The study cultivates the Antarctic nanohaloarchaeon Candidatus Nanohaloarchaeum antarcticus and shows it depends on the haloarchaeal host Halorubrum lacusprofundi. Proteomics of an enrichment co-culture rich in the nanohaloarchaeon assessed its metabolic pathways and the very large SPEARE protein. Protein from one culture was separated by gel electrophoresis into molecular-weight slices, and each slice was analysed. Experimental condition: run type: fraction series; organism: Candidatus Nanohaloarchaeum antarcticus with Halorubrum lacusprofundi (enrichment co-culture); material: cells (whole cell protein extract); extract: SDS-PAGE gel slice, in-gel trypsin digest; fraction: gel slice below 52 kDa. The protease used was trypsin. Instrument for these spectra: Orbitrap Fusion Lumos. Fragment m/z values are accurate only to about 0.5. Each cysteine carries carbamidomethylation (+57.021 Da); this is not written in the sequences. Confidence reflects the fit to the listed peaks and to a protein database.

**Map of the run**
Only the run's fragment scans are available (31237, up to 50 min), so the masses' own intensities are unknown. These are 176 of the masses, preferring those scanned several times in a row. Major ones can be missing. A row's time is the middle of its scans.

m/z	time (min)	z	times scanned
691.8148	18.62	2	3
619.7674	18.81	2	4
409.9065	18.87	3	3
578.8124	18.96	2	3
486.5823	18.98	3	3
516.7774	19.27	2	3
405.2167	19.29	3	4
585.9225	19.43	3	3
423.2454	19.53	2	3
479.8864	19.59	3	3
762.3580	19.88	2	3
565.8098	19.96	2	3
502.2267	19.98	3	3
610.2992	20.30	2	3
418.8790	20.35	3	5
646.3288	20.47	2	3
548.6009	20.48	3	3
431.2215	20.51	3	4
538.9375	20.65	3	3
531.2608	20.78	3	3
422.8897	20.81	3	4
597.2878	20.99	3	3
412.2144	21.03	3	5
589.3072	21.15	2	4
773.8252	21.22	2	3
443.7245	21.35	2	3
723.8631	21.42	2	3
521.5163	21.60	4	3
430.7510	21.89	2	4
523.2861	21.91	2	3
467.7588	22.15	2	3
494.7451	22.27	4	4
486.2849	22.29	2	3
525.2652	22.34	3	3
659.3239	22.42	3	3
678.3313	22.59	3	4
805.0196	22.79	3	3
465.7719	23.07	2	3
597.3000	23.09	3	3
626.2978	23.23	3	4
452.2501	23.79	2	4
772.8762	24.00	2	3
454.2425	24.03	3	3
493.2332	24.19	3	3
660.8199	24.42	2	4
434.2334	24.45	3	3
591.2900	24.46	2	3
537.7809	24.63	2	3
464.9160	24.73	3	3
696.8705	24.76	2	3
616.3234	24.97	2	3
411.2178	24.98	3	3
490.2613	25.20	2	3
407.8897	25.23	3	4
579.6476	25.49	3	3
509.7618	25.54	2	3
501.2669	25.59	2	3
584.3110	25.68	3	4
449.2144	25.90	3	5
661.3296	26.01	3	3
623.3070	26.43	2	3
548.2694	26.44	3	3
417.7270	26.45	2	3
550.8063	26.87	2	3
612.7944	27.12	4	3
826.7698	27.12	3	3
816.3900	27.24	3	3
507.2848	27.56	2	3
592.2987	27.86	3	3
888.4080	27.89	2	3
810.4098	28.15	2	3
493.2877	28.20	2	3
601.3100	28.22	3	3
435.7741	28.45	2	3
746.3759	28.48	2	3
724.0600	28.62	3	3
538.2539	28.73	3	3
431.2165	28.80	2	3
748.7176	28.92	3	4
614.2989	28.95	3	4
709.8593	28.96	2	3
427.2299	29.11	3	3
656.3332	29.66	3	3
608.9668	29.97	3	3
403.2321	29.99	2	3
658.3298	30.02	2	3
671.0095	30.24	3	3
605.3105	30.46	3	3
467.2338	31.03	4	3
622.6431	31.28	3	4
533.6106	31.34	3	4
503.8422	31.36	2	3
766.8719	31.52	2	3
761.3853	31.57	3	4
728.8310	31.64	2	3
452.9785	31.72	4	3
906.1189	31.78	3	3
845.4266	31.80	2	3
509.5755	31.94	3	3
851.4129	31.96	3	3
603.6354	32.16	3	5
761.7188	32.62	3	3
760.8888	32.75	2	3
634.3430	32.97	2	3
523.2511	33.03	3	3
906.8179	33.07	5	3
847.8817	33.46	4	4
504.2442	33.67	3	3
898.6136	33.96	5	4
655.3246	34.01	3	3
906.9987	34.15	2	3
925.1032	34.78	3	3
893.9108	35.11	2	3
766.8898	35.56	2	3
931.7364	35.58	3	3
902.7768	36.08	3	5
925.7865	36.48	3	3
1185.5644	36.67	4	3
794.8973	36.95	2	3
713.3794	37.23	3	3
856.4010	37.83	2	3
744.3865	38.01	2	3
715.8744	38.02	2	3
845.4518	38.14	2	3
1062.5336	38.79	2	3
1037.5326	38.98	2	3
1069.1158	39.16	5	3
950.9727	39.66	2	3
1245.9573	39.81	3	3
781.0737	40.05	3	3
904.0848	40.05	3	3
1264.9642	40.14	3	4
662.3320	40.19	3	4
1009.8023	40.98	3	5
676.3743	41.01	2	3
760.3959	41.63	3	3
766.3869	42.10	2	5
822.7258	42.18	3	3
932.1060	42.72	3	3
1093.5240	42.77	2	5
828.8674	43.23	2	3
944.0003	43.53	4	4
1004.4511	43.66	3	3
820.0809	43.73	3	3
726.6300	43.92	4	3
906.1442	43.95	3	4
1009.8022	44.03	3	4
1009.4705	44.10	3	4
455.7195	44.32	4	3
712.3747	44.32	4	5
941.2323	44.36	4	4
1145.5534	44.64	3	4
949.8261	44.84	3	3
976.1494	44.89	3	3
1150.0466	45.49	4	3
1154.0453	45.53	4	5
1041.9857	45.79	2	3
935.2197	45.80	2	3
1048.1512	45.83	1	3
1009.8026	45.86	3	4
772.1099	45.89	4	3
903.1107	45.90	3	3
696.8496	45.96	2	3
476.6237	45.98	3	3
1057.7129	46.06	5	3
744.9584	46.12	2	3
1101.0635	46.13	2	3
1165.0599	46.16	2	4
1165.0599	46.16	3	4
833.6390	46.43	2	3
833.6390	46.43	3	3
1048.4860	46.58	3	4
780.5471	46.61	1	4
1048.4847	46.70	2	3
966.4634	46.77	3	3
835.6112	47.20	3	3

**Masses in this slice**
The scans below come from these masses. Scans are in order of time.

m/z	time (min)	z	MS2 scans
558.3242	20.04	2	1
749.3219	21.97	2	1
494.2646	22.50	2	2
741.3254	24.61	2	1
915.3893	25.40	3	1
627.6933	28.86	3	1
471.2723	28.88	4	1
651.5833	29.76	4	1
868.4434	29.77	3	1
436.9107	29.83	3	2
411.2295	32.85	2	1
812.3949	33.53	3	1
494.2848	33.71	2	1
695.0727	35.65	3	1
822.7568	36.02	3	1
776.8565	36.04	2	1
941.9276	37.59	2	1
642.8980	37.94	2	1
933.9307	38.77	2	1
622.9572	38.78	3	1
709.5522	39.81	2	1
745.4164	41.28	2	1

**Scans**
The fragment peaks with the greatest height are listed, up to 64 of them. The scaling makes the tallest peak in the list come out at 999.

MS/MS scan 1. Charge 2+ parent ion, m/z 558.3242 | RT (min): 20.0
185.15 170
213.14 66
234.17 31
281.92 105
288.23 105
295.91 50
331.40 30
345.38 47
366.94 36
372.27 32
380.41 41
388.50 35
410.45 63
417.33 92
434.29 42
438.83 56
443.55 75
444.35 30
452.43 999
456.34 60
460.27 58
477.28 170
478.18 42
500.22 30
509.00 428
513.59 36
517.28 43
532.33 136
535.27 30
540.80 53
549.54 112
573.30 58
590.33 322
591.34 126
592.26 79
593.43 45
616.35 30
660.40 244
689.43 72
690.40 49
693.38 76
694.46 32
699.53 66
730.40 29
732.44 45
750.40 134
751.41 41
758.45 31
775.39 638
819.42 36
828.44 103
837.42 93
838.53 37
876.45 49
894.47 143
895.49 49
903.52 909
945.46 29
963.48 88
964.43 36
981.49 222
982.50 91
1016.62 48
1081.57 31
Annotation: 452.43 y(7)^2 | 903.52 y(7) | 775.39 y(6) | 509.00 y(8)^2 | 660.40 y(5) | 185.15 a(2) | 532.33 y(4) | 549.54 precursor-H2O^2 | 288.23 y(2) | 828.44 b(7) | 417.33 y(3) | 699.53 b(6) | 213.14 b(2) | 456.34 b(4) | 1016.62 y(8) | 758.45 y(6)-NH3
Best hit: VIKDKDELR
Estimated confidence: confident, 99%

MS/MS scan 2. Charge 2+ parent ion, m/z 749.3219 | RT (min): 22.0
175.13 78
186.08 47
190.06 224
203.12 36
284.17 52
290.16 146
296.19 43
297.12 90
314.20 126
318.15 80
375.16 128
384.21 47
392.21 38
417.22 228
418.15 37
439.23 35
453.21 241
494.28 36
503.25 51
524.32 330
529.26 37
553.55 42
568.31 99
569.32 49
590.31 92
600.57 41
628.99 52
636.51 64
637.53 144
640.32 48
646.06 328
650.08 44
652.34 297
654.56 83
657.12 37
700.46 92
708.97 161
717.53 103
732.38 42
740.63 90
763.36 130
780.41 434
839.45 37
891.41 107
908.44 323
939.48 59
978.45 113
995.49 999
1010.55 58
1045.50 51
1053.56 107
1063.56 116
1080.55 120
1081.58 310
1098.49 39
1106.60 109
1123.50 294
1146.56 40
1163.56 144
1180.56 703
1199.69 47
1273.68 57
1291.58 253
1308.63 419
Annotation: 995.49 y(8) | 1180.56 y(10) | 780.41 y(6) | 1308.63 y(11) | 524.32 y(4) | 646.06 y(11)-H2O^2 | 908.44 y(7) | 652.34 y(5) | 1123.50 y(9) | 1291.58 y(11)-NH3 | 453.21 y(3) | 190.06 b(1) | 290.16 y(2) or a(2) | 1163.56 y(10)-NH3 | 763.36 y(6)-NH3 | 375.16 b(3) | 978.45 y(8)-NH3 | 1106.60 y(9)-NH3 | 891.41 y(7)-NH3 | 590.31 b(5) | 740.63 precursor-H2O^2 | 318.15 b(2) | 175.13 y(1) | 1045.50 b(9) | 503.25 b(4)
Best hit: [Acetyl]-M[Oxidation]QGQSQQQAYDR
Estimated confidence: confident, 99%

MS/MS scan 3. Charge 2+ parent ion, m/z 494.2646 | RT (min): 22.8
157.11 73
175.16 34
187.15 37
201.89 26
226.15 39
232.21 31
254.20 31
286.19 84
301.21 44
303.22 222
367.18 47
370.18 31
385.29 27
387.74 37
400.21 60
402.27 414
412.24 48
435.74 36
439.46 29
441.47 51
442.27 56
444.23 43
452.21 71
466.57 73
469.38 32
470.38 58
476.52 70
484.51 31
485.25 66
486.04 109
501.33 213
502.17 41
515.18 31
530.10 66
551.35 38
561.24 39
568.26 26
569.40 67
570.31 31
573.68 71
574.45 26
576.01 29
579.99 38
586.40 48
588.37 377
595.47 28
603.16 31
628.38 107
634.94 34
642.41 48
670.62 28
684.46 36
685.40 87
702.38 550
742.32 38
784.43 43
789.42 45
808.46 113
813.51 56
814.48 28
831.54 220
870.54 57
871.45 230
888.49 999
Annotation: 888.49 y(9) | 702.38 y(7) | 402.27 y(4) | 588.37 y(6) | 871.45 y(9)-NH3 | 303.22 y(3) | 831.54 y(8) | 501.33 y(5) | 685.40 b(7) | 286.19 b(3) | 400.21 b(4) | 870.54 y(9)-H2O | 586.40 b(6) | 502.17 y(5) M+1 | 742.32 b(8) | 684.46 y(7)-H2O | 175.16 y(1) | 385.29 y(4)-NH3 | 568.26 b(6)-H2O
Best hit: VGENSVVGAR
Estimated confidence: confident, 99%

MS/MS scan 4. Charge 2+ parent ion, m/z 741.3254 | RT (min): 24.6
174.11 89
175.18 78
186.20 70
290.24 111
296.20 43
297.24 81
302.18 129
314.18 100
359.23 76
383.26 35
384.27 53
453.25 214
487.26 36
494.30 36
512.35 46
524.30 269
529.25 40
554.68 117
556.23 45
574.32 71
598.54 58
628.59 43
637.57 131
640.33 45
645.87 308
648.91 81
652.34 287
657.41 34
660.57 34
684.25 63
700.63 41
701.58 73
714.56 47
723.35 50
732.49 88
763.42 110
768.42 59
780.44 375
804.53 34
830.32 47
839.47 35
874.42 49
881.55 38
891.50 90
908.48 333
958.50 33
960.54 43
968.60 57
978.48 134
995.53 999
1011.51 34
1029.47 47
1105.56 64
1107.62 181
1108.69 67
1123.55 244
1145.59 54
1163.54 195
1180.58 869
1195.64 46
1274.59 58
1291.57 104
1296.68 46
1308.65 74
Against scan 2, this peptide measures about 15.99 Da lighter. The peaks in common include scan 2's y(4), y(5), y(6), y(7), y(8), y(9), y(10) and y(11). Shifted by that mass: that scan's b(1) to 174.11, b(2) to 302.18, b(3) to 359.23, b(4) to 487.26, b(5) to 574.32.
Annotation: 995.53 y(8) | 1180.58 y(10) | 780.44 y(6) | 908.48 y(7) | 645.87 y(11)-H2O^2 | 652.34 y(5) | 524.30 y(4) | 1123.55 y(9) | 453.25 y(3) | 1163.54 y(10)-NH3 | 978.48 y(8)-NH3 | 302.18 b(2) | 290.24 y(2) | 763.42 y(6)-NH3 | 1291.57 y(11)-NH3 | 891.50 y(7)-NH3 | 174.11 b(1) | 732.49 precursor-H2O^2 | 175.18 y(1) | 359.23 b(3) | 1308.65 y(11) | 574.32 b(5) | 1105.56 y(9)-H2O | 684.25 b(6)-H2O | 830.32 b(7) | 1029.47 b(9) | 556.23 b(5)-H2O | 487.26 b(4) | 1011.51 b(9)-H2O | 958.50 b(8)
Best hit: [Acetyl]-MQGQSQQQAYDR
Estimated confidence: confident, 99%

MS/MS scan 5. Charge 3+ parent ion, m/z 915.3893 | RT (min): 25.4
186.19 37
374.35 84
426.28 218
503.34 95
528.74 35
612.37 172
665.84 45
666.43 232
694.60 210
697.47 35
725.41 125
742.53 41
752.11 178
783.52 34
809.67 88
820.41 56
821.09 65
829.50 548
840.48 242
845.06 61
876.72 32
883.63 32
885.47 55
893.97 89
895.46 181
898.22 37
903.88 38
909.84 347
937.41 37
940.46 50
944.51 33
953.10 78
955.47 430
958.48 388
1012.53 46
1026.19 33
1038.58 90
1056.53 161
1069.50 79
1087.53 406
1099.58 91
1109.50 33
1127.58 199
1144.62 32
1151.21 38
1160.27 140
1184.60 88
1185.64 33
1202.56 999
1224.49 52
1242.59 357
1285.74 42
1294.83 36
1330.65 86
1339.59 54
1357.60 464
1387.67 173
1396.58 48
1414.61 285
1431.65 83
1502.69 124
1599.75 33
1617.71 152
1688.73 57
Annotation: 1202.56 y(9) | 829.50 y(6) or b(16)^2 | 1357.60 b(13) | 955.47 b(9) | 1087.53 y(8) | 958.48 y(7) | 1242.59 b(12) | 909.84 precursor-H2O^3 | 1414.61 b(14) | 840.48 b(8) | 666.43 y(5) | 426.28 b(4) | 694.60 y(11)^2 | 1127.58 b(11) | 895.46 y(15)^2 | 752.11 y(12)^2 | 1387.67 y(11) | 612.37 b(6) | 1056.53 b(10) | 1617.71 y(13) | 1160.27 y(20)^2 | 725.41 b(7) | 1502.69 y(12) | 503.34 y(4) | 1099.58 a(11) | 1038.58 b(10)-H2O | 893.97 b(17)^2 | 1184.60 y(9)-H2O | 809.67 y(13)^2 | 1330.65 y(10) | 374.35 y(3) | 1069.50 y(8)-H2O | 953.10 y(16)^2 | 845.06 y(14)^2 | 1688.73 y(14) | 820.41 b(16)-H2O^2 | 1339.59 b(13)-H2O | 1224.49 b(12)-H2O | 940.46 y(7)-H2O | 1396.58 b(14)-H2O | 665.84 y(10)^2 | 1151.21 y(20)-H2O^2 | 186.19 a(2) | 937.41 b(9)-H2O | 1294.83 y(23)^2 | 697.47 a(7) | 528.74 b(10)^2 | 1109.50 b(11)-H2O | 1185.64 y(9)-H2O M+1 | 1599.75 y(13)-H2O
Best hit: RGPDGEIDDTADDGKDEEYYEQAR
Estimated confidence: confident, 99%

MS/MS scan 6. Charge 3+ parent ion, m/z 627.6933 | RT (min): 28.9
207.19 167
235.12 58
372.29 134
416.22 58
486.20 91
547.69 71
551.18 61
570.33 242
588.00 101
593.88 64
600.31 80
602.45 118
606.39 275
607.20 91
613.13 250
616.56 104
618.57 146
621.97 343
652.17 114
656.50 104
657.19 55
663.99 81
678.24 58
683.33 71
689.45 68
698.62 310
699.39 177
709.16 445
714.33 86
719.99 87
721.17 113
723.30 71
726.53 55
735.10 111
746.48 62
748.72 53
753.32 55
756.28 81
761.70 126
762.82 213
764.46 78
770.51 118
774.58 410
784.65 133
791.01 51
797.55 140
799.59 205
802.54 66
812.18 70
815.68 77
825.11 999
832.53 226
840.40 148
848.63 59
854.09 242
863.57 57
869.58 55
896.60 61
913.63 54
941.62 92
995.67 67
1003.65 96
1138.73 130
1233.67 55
Annotation: 621.97 precursor-H2O^3 | 698.62 y(13)^2 | 854.09 b(16)^2 | 762.82 y(14)^2 | 840.40 b(7) | 797.55 b(15)^2 | 372.29 b(6)^2 | 1138.73 y(11) | 770.51 y(7) | 656.50 b(12)^2 | 941.62 b(8) | 486.20 b(4) | 683.33 y(6) | 689.45 y(13)-H2O^2 | 869.58 y(8) | 726.53 b(6)-NH3
Best hit: SLRETRPTAVSLPNALR
Estimated confidence: confident, 99%

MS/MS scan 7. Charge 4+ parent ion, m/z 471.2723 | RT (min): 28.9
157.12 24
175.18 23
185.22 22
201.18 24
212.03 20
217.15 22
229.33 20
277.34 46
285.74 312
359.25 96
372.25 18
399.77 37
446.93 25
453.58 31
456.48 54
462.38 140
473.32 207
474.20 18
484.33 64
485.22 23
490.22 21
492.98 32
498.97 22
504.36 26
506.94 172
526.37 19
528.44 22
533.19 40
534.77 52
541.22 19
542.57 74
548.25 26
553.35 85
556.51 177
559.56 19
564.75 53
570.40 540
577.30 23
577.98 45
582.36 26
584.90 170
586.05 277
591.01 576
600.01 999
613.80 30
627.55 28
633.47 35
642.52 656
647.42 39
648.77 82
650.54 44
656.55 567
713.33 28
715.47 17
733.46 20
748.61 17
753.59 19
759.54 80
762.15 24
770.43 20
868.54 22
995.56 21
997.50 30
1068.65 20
Annotation: 600.01 b(11)^2 | 591.01 b(11)-H2O^2 | 656.55 b(12)^2 | 570.40 y(5) | 285.74 y(5)^2 | 473.32 y(4) | 556.51 b(10)^2 | 506.94 b(9)^2 | 359.25 y(3) | 553.35 y(5)-NH3 | 762.15 b(14)^2 | 201.18 b(2) | 157.12 y(1)-H2O | 175.18 y(1) | 770.43 y(7) | 474.20 y(4) M+1
Best hit: SLRETRPTAVSLPNALR via the M+1 peak
Estimated confidence: confident, 99%

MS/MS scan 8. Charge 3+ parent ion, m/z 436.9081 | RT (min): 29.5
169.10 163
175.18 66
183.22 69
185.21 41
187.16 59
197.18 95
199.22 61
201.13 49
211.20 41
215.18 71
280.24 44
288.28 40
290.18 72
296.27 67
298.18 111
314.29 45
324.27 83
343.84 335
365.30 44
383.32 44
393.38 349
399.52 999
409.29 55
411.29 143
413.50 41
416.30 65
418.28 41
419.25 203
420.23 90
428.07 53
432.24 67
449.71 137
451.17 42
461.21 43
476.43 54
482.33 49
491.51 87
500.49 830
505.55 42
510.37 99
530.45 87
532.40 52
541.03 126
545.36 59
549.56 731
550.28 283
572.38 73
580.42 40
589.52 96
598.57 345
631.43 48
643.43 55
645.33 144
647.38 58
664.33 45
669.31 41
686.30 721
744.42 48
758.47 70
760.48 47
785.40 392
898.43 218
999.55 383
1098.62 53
Annotation: 399.52 y(10)^3 | 500.49 y(8)^2 | 549.56 y(9)^2 | 686.30 y(5) | 785.40 y(6) | 999.55 y(8) | 393.38 y(6)^2 | 598.57 y(10)^2 | 343.84 y(5)^2 | 898.43 y(7) | 411.29 b(4) | 449.71 y(7)^2 | 541.03 y(9)-H2O^2 | 589.52 y(10)-H2O^2 | 420.23 y(3) | 491.51 y(8)-H2O^2 | 183.22 a(2) | 175.18 y(1) | 1098.62 y(9) | 760.48 b(7) | 383.32 a(4) | 669.31 y(5)-NH3 | 211.20 b(2)
Best hit: LPVTLVHEMNR
Estimated confidence: confident, 99%

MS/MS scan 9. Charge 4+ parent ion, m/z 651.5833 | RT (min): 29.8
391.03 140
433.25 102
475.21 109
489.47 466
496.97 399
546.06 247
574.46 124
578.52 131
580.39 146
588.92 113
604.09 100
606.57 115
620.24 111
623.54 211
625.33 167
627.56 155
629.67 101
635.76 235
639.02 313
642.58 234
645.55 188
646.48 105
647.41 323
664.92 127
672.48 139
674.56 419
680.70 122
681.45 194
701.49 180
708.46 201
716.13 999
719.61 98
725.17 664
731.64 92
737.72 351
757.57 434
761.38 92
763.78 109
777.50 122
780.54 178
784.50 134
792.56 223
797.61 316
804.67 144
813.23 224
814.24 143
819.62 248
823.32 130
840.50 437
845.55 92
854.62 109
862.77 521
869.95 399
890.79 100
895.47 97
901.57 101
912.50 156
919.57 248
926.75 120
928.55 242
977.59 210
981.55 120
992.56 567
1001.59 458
Annotation: 716.13 b(14)-H2O^2 | 725.17 b(14)^2 | 992.56 y(9) | 489.47 b(9)^2 | 840.50 b(8) | 757.57 y(14)^2 | 674.56 b(13)^2 | 496.97 y(9)^2 | 647.41 precursor-H2O^4 | 797.61 y(22)^3 or b(15)-H2O^2 | 639.02 b(12)^2 | 546.06 b(10)^2 | 977.59 b(9) | 708.46 b(7)-NH3 | 780.54 y(7) | 912.50 b(17)^2 | 580.39 y(5) | 574.46 b(11)^2 | 895.47 y(8)
Best hit: RGVDVVVDHIGEATYPDSLKSM[Oxidation]AK
Estimated confidence: confident, 99%

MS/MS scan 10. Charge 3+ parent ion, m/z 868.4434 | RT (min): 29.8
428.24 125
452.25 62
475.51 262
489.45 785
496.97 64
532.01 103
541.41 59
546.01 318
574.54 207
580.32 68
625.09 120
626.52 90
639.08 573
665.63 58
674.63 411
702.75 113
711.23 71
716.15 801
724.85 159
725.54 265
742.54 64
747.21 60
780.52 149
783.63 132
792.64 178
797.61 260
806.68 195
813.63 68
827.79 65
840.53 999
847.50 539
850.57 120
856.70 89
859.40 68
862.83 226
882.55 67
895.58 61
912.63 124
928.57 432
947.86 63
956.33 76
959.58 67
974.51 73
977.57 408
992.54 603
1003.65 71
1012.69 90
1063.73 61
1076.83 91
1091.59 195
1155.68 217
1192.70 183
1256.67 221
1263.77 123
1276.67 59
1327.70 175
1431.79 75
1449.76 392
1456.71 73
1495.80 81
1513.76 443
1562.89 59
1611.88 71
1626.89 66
Same neutral mass as scan 9, at another charge and at about the same time. The peaks in common include that scan's b(13)^2, b(14)^2, b(17)^2, y(5), y(7), y(8), y(9) and y(9)^2.
Annotation: 840.53 b(8) | 716.15 b(14)-H2O^2 | 489.45 b(9)^2 | 992.54 y(9) | 639.08 b(12)^2 | 1513.76 y(14) | 674.63 b(13)^2 | 977.57 b(9) | 546.01 b(10)^2 | 725.54 b(7) | 797.61 b(15)-H2O^2 or y(22)^3 | 862.83 precursor-H2O^3 | 1256.67 y(11) | 1155.68 y(10) | 574.54 b(11)^2 | 806.68 b(15)^2 | 1327.70 y(12) | 724.85 b(14)^2 | 780.52 y(7) | 428.24 b(4) | 912.63 b(17)^2 | 1076.83 b(20)^2 | 1012.69 b(19)^2 | 626.52 b(6) | 1495.80 y(14)-H2O | 1431.79 b(14)-NH3 | 974.51 y(9)-H2O | 1456.71 y(13) | 1003.65 b(19)-H2O^2 | 1611.88 b(15) | 580.32 y(5) | 882.55 y(16)^2 | 959.58 b(9)-H2O | 1626.89 y(15) | 496.97 y(9)^2 | 452.25 y(4) | 895.58 y(8) | 1276.67 b(12) | 665.63 b(13)-H2O^2
Best hit: RGVDVVVDHIGEATYPDSLKSM[Oxidation]AK
Estimated confidence: confident, 99%

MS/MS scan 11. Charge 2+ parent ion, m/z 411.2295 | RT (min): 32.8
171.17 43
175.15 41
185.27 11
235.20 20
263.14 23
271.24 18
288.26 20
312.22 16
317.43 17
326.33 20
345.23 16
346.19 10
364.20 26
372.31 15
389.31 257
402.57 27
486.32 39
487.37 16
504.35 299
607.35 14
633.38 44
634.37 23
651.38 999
Annotation: 651.38 y(5) | 504.35 y(4) | 389.31 y(3) | 633.38 y(5)-H2O | 171.17 b(2) | 175.15 y(1) | 486.32 y(4)-H2O | 288.26 y(2) | 326.33 y(5)^2
Best hit: GIFDTIR
Estimated confidence: confident, 98%

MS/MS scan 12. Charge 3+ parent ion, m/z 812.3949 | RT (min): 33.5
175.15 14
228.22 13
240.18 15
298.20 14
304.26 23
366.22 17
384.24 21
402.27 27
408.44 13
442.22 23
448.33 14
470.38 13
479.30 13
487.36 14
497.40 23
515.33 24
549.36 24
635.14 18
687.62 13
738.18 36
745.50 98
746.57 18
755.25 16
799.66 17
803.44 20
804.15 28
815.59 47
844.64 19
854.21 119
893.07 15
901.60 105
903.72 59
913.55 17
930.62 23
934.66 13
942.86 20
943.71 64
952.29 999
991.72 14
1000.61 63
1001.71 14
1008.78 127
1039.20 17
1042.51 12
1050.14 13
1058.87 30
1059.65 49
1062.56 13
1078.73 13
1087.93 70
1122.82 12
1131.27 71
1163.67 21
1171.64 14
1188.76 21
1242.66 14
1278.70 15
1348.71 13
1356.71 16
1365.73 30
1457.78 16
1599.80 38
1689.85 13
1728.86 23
Annotation: 952.29 y(16)^2 | 1008.78 y(17)^2 | 854.21 y(14)^2 | 1087.93 y(19)^2 | 903.72 y(15)^2 | 1059.65 y(8) | 815.59 y(6) | 738.18 y(12)^2 | 402.27 b(5)-H2O | 515.33 b(6)-H2O | 930.62 y(7) | 304.26 y(2) | 1188.76 y(9) | 803.44 y(13)^2 | 1062.56 b(11)
Best hit: SSSGTLPVTMTNAEEDLRIEER
Estimated confidence: confident, 99%

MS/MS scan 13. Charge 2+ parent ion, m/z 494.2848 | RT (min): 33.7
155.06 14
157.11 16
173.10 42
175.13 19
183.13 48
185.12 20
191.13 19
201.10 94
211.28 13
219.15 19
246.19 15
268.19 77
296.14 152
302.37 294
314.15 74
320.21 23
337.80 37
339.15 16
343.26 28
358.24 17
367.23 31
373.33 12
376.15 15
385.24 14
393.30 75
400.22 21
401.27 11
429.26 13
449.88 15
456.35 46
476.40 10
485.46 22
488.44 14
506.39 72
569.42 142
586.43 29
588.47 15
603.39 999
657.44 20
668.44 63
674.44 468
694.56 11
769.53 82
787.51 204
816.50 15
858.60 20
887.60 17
Annotation: 603.39 y(5) | 674.44 y(6) | 302.37 y(5)^2 | 787.51 y(7) | 296.14 b(3)-H2O | 201.10 b(2) | 769.53 y(7)-H2O | 393.30 y(3) | 314.15 b(3) | 506.39 y(4) | 183.13 b(2)-H2O | 173.10 a(2) | 337.80 y(6)^2 | 367.23 b(4)-H2O | 586.43 y(5)-NH3 | 485.46 precursor-H2O^2 | 246.19 y(2) | 385.24 b(4)
Best hit: EAIAPLFAR
Estimated confidence: confident, 99%

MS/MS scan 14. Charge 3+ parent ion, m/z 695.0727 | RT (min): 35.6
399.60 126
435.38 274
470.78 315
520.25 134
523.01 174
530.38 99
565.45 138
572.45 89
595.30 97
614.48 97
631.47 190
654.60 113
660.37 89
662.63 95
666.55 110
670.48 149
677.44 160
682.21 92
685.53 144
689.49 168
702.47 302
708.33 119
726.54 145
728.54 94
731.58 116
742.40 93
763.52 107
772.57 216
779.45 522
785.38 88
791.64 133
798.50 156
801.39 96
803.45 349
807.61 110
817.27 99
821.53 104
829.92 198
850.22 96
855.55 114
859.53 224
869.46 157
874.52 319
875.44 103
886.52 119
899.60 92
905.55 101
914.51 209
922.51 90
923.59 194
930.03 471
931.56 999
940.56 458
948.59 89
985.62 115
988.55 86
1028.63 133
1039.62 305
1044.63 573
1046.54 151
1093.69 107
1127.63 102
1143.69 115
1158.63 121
Annotation: 931.56 y(10) | 1044.63 y(11) | 940.56 b(10) | 803.45 y(8) | 874.52 y(9) | 470.78 b(10)^2 | 1039.62 b(11) | 702.47 y(7) | 435.38 b(9)^2 | 914.51 y(10)-NH3 | 631.47 y(6) | 523.01 y(11)^2 | 869.46 b(9) | 798.50 b(8) | 520.25 b(11)^2 | 1143.69 y(12) | 875.44 y(9) M+1 | 530.38 y(5) | 614.48 b(6) or y(6)-NH3 | 922.51 b(10)-H2O | 572.45 y(12)^2
Best hit: SNGKNLLAAAVIGATATVAGKR
Estimated confidence: confident, 99%

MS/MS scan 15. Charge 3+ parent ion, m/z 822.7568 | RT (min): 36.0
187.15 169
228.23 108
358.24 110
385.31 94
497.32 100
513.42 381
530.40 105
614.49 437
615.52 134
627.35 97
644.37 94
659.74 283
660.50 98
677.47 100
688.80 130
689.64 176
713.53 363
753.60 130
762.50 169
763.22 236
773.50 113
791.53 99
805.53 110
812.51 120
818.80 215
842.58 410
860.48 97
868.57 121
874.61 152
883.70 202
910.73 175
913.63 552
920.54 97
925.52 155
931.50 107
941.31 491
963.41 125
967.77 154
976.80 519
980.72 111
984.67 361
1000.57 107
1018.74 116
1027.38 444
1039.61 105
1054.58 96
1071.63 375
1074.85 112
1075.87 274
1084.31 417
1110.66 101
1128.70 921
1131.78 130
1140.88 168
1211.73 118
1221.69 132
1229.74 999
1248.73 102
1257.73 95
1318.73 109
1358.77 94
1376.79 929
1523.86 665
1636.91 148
Annotation: 1229.74 y(12) | 1376.79 y(13) | 1128.70 y(11) | 1523.86 y(14) | 913.63 y(8) | 976.80 y(18)^2 | 941.31 y(17)^2 | 1027.38 y(19)^2 | 614.49 y(5) | 1084.31 y(20)^2 | 842.58 y(7) | 513.42 y(4) | 1071.63 y(10) | 713.53 y(6) | 984.67 y(9) | 883.70 y(16)^2 | 762.50 y(14)^2 | 187.15 b(2) | 1140.88 y(21)^2 | 925.52 b(9)-H2O | 874.61 y(16)-H2O^2 | 1636.91 y(15) | 688.80 y(13)^2 | 753.60 y(14)-H2O^2 | 1131.78 y(21)-H2O^2 | 868.57 b(17)-H2O^2 | 1211.73 y(12)-H2O | 1110.66 y(11)-H2O | 497.32 b(5)-H2O | 1054.58 y(10)-NH3 | 1358.77 y(13)-H2O
Best hit: GELNTADELFFTGSAAEVTPIRK
Estimated confidence: confident, 99%

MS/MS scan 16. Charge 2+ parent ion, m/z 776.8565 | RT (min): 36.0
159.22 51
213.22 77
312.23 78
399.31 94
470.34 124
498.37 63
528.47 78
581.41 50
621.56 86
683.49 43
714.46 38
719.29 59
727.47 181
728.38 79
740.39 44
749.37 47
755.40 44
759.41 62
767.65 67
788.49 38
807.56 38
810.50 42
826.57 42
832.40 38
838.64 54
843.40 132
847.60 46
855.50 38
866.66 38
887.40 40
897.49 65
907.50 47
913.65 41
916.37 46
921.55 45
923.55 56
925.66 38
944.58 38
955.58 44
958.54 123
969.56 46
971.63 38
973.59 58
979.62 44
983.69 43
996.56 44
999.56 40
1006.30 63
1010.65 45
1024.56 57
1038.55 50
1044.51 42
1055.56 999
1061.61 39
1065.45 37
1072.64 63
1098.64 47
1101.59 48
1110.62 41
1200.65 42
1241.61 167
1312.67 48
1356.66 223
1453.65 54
Annotation: 1055.56 y(9) | 1356.66 y(11) | 727.47 y(12)^2 | 1241.61 y(10) | 843.40 y(7) | 470.34 a(4) | 958.54 y(8) | 621.56 y(10)^2 | 312.23 b(3) | 498.37 b(4) | 1453.65 y(12) | 159.22 imm(W) | 581.41 y(5) | 1038.55 y(9)-NH3
Best hit: VPDWPDDFTAYAR
Estimated confidence: confident, 99%

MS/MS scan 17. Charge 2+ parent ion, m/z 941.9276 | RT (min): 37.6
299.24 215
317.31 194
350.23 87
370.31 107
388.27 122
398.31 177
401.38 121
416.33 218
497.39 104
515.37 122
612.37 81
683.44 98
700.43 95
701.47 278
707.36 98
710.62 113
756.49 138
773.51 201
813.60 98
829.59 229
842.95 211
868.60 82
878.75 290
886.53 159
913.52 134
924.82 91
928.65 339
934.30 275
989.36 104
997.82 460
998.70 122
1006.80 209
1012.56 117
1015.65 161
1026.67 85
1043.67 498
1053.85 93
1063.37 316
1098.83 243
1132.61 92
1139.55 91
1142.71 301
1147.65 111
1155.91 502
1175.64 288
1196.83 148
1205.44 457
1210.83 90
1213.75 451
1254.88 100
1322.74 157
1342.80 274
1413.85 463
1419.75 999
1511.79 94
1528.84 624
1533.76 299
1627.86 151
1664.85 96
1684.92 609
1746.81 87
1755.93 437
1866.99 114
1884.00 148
Annotation: 1419.75 y(12) | 1533.76 y(13) | 1175.64 y(10) | 773.51 y(7) | 1015.65 y(9) | 886.53 y(8) | 1322.74 y(11) | 756.49 y(7)-NH3 | 710.62 y(12)^2 | 1664.85 y(14) | 350.23 b(3)
Best hit: M[Oxidation]AMNPFCEIAVEEAVR
Estimated confidence: probable, 90%
Other candidates: MAM[Oxidation]NPFCEIAVEEAVR - unlikely, 10%
Too few site-determining ions to place the modification firmly.

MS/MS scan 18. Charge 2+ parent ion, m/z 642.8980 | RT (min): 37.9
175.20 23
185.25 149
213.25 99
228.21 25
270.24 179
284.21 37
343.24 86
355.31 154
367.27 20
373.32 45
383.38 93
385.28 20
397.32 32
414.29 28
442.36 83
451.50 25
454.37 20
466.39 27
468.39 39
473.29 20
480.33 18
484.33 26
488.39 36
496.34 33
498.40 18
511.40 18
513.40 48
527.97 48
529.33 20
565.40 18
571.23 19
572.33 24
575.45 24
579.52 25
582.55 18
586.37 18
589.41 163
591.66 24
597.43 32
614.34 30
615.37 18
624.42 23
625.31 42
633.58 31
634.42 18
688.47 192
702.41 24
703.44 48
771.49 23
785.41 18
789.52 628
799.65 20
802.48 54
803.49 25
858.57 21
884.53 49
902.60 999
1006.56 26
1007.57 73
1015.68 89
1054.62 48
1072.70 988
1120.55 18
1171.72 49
Annotation: 902.60 y(8) | 1072.70 y(10) | 789.52 y(7) | 688.47 y(6) | 270.24 b(3) | 589.41 y(5) | 355.31 a(4) or y(3)-H2O | 185.25 a(2) | 213.25 b(2) | 383.38 b(4) | 1015.68 y(9) | 1171.72 y(11) | 884.53 y(8)-H2O | 1054.62 y(10)-H2O | 373.32 y(3) | 468.39 a(5) | 488.39 y(4) | 496.34 b(5) | 597.43 b(6) | 579.52 b(6)-H2O | 572.33 y(5)-NH3 | 771.49 y(7)-H2O | 175.20 y(1)
Best hit: LVGILTVTDVVR
Estimated confidence: confident, 99%

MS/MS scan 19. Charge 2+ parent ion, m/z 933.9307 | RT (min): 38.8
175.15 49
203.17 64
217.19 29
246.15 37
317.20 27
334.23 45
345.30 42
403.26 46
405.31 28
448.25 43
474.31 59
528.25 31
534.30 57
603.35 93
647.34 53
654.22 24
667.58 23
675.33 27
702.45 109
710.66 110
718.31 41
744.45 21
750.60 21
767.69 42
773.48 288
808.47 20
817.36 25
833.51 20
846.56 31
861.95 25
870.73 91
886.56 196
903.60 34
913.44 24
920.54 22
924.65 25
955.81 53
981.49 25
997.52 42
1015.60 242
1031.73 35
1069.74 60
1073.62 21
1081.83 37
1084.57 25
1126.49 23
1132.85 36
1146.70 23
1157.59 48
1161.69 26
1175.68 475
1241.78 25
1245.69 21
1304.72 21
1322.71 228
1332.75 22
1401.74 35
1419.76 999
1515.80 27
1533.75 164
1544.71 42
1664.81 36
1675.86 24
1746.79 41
Relative to scan 17, the neutral mass is about 15.99 Da lighter. The peaks in common include scan 17's y(7), y(8), y(9), y(10), y(11), y(12), y(12)^2 and y(13). Shifted by that mass: scan 17's b(3) to 334.23.
Annotation: 1419.76 y(12) | 1175.68 y(10) | 773.48 y(7) | 1015.60 y(9) | 1322.71 y(11) | 886.56 y(8) | 1533.75 y(13) | 710.66 y(12)^2 | 702.45 y(6) | 603.35 y(5) | 203.17 b(2) | 474.31 y(4) | 1157.59 y(10)-H2O | 334.23 b(3) | 448.25 b(4) | 345.30 y(3) | 997.52 y(9)-H2O | 1401.74 y(12)-H2O | 528.25 b(5)-NH3 | 675.33 b(6)-NH3 | 317.20 b(3)-NH3 | 1515.80 y(13)-H2O | 981.49 b(8) | 1675.86 b(15)-NH3 | 1304.72 y(11)-H2O
Best hit: MAMNPFCEIAVEEAVR
Estimated confidence: confident, 99%

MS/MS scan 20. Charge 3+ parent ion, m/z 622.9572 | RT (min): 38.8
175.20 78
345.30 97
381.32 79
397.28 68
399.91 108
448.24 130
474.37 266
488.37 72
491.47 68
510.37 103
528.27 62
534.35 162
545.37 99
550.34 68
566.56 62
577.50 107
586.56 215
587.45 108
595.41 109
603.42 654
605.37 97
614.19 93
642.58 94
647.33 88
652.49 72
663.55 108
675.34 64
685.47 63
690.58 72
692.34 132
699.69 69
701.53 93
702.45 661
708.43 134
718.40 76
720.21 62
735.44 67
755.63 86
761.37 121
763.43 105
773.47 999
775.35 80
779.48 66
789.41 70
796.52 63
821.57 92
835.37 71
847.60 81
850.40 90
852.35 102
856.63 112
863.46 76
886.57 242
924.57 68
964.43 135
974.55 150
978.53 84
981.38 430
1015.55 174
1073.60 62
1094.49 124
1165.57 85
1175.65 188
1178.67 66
Same neutral mass as scan 19, at another charge and at about the same time. Recurring here: scan 19's y(3), y(4), y(5), y(6), y(7), y(8), y(9) and y(10).
Annotation: 773.47 y(7) | 702.45 y(6) | 603.42 y(5) | 981.38 b(8) | 474.37 y(4) | 886.57 y(8) | 1175.65 y(10) | 1015.55 y(9) | 964.43 b(8)-NH3 | 692.34 b(6) | 448.24 b(4) | 1094.49 b(9) | 852.35 b(7) | 545.37 b(5) | 345.30 y(3) | 701.53 y(12)-H2O^2 | 1165.57 b(10) | 835.37 b(7)-NH3 | 491.47 b(8)^2 | 675.34 b(6)-NH3 | 685.47 y(6)-NH3 | 528.27 b(5)-NH3
Best hit: MAMNPFCEIAVEEAVR
Estimated confidence: confident, 99%

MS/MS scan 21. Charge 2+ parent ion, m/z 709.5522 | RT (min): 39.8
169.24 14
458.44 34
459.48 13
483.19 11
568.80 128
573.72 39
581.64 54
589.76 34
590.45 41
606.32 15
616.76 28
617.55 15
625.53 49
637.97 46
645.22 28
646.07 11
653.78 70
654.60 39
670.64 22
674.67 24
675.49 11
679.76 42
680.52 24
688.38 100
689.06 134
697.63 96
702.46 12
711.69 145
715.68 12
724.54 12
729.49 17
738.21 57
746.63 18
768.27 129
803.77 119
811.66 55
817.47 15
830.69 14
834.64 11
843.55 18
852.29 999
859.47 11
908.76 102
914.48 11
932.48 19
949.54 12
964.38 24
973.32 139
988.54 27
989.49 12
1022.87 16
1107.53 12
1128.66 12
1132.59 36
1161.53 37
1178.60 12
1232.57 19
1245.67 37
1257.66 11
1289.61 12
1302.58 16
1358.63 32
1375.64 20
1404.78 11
Annotation: nothing assigned
Best hit: not identified

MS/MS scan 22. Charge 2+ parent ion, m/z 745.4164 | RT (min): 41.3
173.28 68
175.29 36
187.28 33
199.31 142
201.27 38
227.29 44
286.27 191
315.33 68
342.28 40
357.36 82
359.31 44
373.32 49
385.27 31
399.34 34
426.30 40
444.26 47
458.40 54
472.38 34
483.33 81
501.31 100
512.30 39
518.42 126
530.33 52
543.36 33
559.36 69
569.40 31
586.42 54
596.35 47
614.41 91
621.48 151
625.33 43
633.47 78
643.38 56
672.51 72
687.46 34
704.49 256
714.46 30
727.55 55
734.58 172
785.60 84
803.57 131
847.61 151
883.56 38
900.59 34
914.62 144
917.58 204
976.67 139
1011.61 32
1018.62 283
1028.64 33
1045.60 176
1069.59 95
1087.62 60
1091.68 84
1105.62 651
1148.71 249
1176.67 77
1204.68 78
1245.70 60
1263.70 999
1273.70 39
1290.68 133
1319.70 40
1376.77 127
Annotation: 1263.70 y(11) | 1148.71 y(10) | 734.58 y(6) | 621.48 y(5) | 847.61 y(7) | 199.31 a(2) | 976.67 y(8) | 1376.77 y(12) | 1091.68 y(9) | 1245.70 y(11)-H2O | 643.38 b(6) | 458.40 y(4) | 359.31 y(3) | 227.29 b(2) | 625.33 b(6)-H2O | 175.29 y(1) | 399.34 b(4)
Best hit: LIDGDELLYVIAR
Estimated confidence: confident, 99%

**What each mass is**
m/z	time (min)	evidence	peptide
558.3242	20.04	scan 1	VIKDKDELR
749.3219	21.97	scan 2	[Acetyl]-M[Oxidation]QGQSQQQAYDR
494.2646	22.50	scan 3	VGENSVVGAR
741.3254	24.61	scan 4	[Acetyl]-MQGQSQQQAYDR
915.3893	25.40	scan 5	RGPDGEIDDTADDGKDEEYYEQAR
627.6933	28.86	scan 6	SLRETRPTAVSLPNALR
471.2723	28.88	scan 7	SLRETRPTAVSLPNALR via the M+1 peak
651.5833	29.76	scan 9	RGVDVVVDHIGEATYPDSLKSM[Oxidation]AK
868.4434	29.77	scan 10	RGVDVVVDHIGEATYPDSLKSM[Oxidation]AK
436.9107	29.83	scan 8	LPVTLVHEMNR
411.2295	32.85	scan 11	GIFDTIR
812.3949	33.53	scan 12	SSSGTLPVTMTNAEEDLRIEER
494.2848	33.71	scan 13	EAIAPLFAR
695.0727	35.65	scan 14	SNGKNLLAAAVIGATATVAGKR
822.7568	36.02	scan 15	GELNTADELFFTGSAAEVTPIRK
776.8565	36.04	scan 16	VPDWPDDFTAYAR
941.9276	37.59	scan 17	M[Oxidation]AMNPFCEIAVEEAVR (site uncertain)
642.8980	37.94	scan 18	LVGILTVTDVVR
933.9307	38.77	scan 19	MAMNPFCEIAVEEAVR
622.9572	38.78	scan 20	MAMNPFCEIAVEEAVR
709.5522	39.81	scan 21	unassigned
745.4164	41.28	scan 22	LIDGDELLYVIAR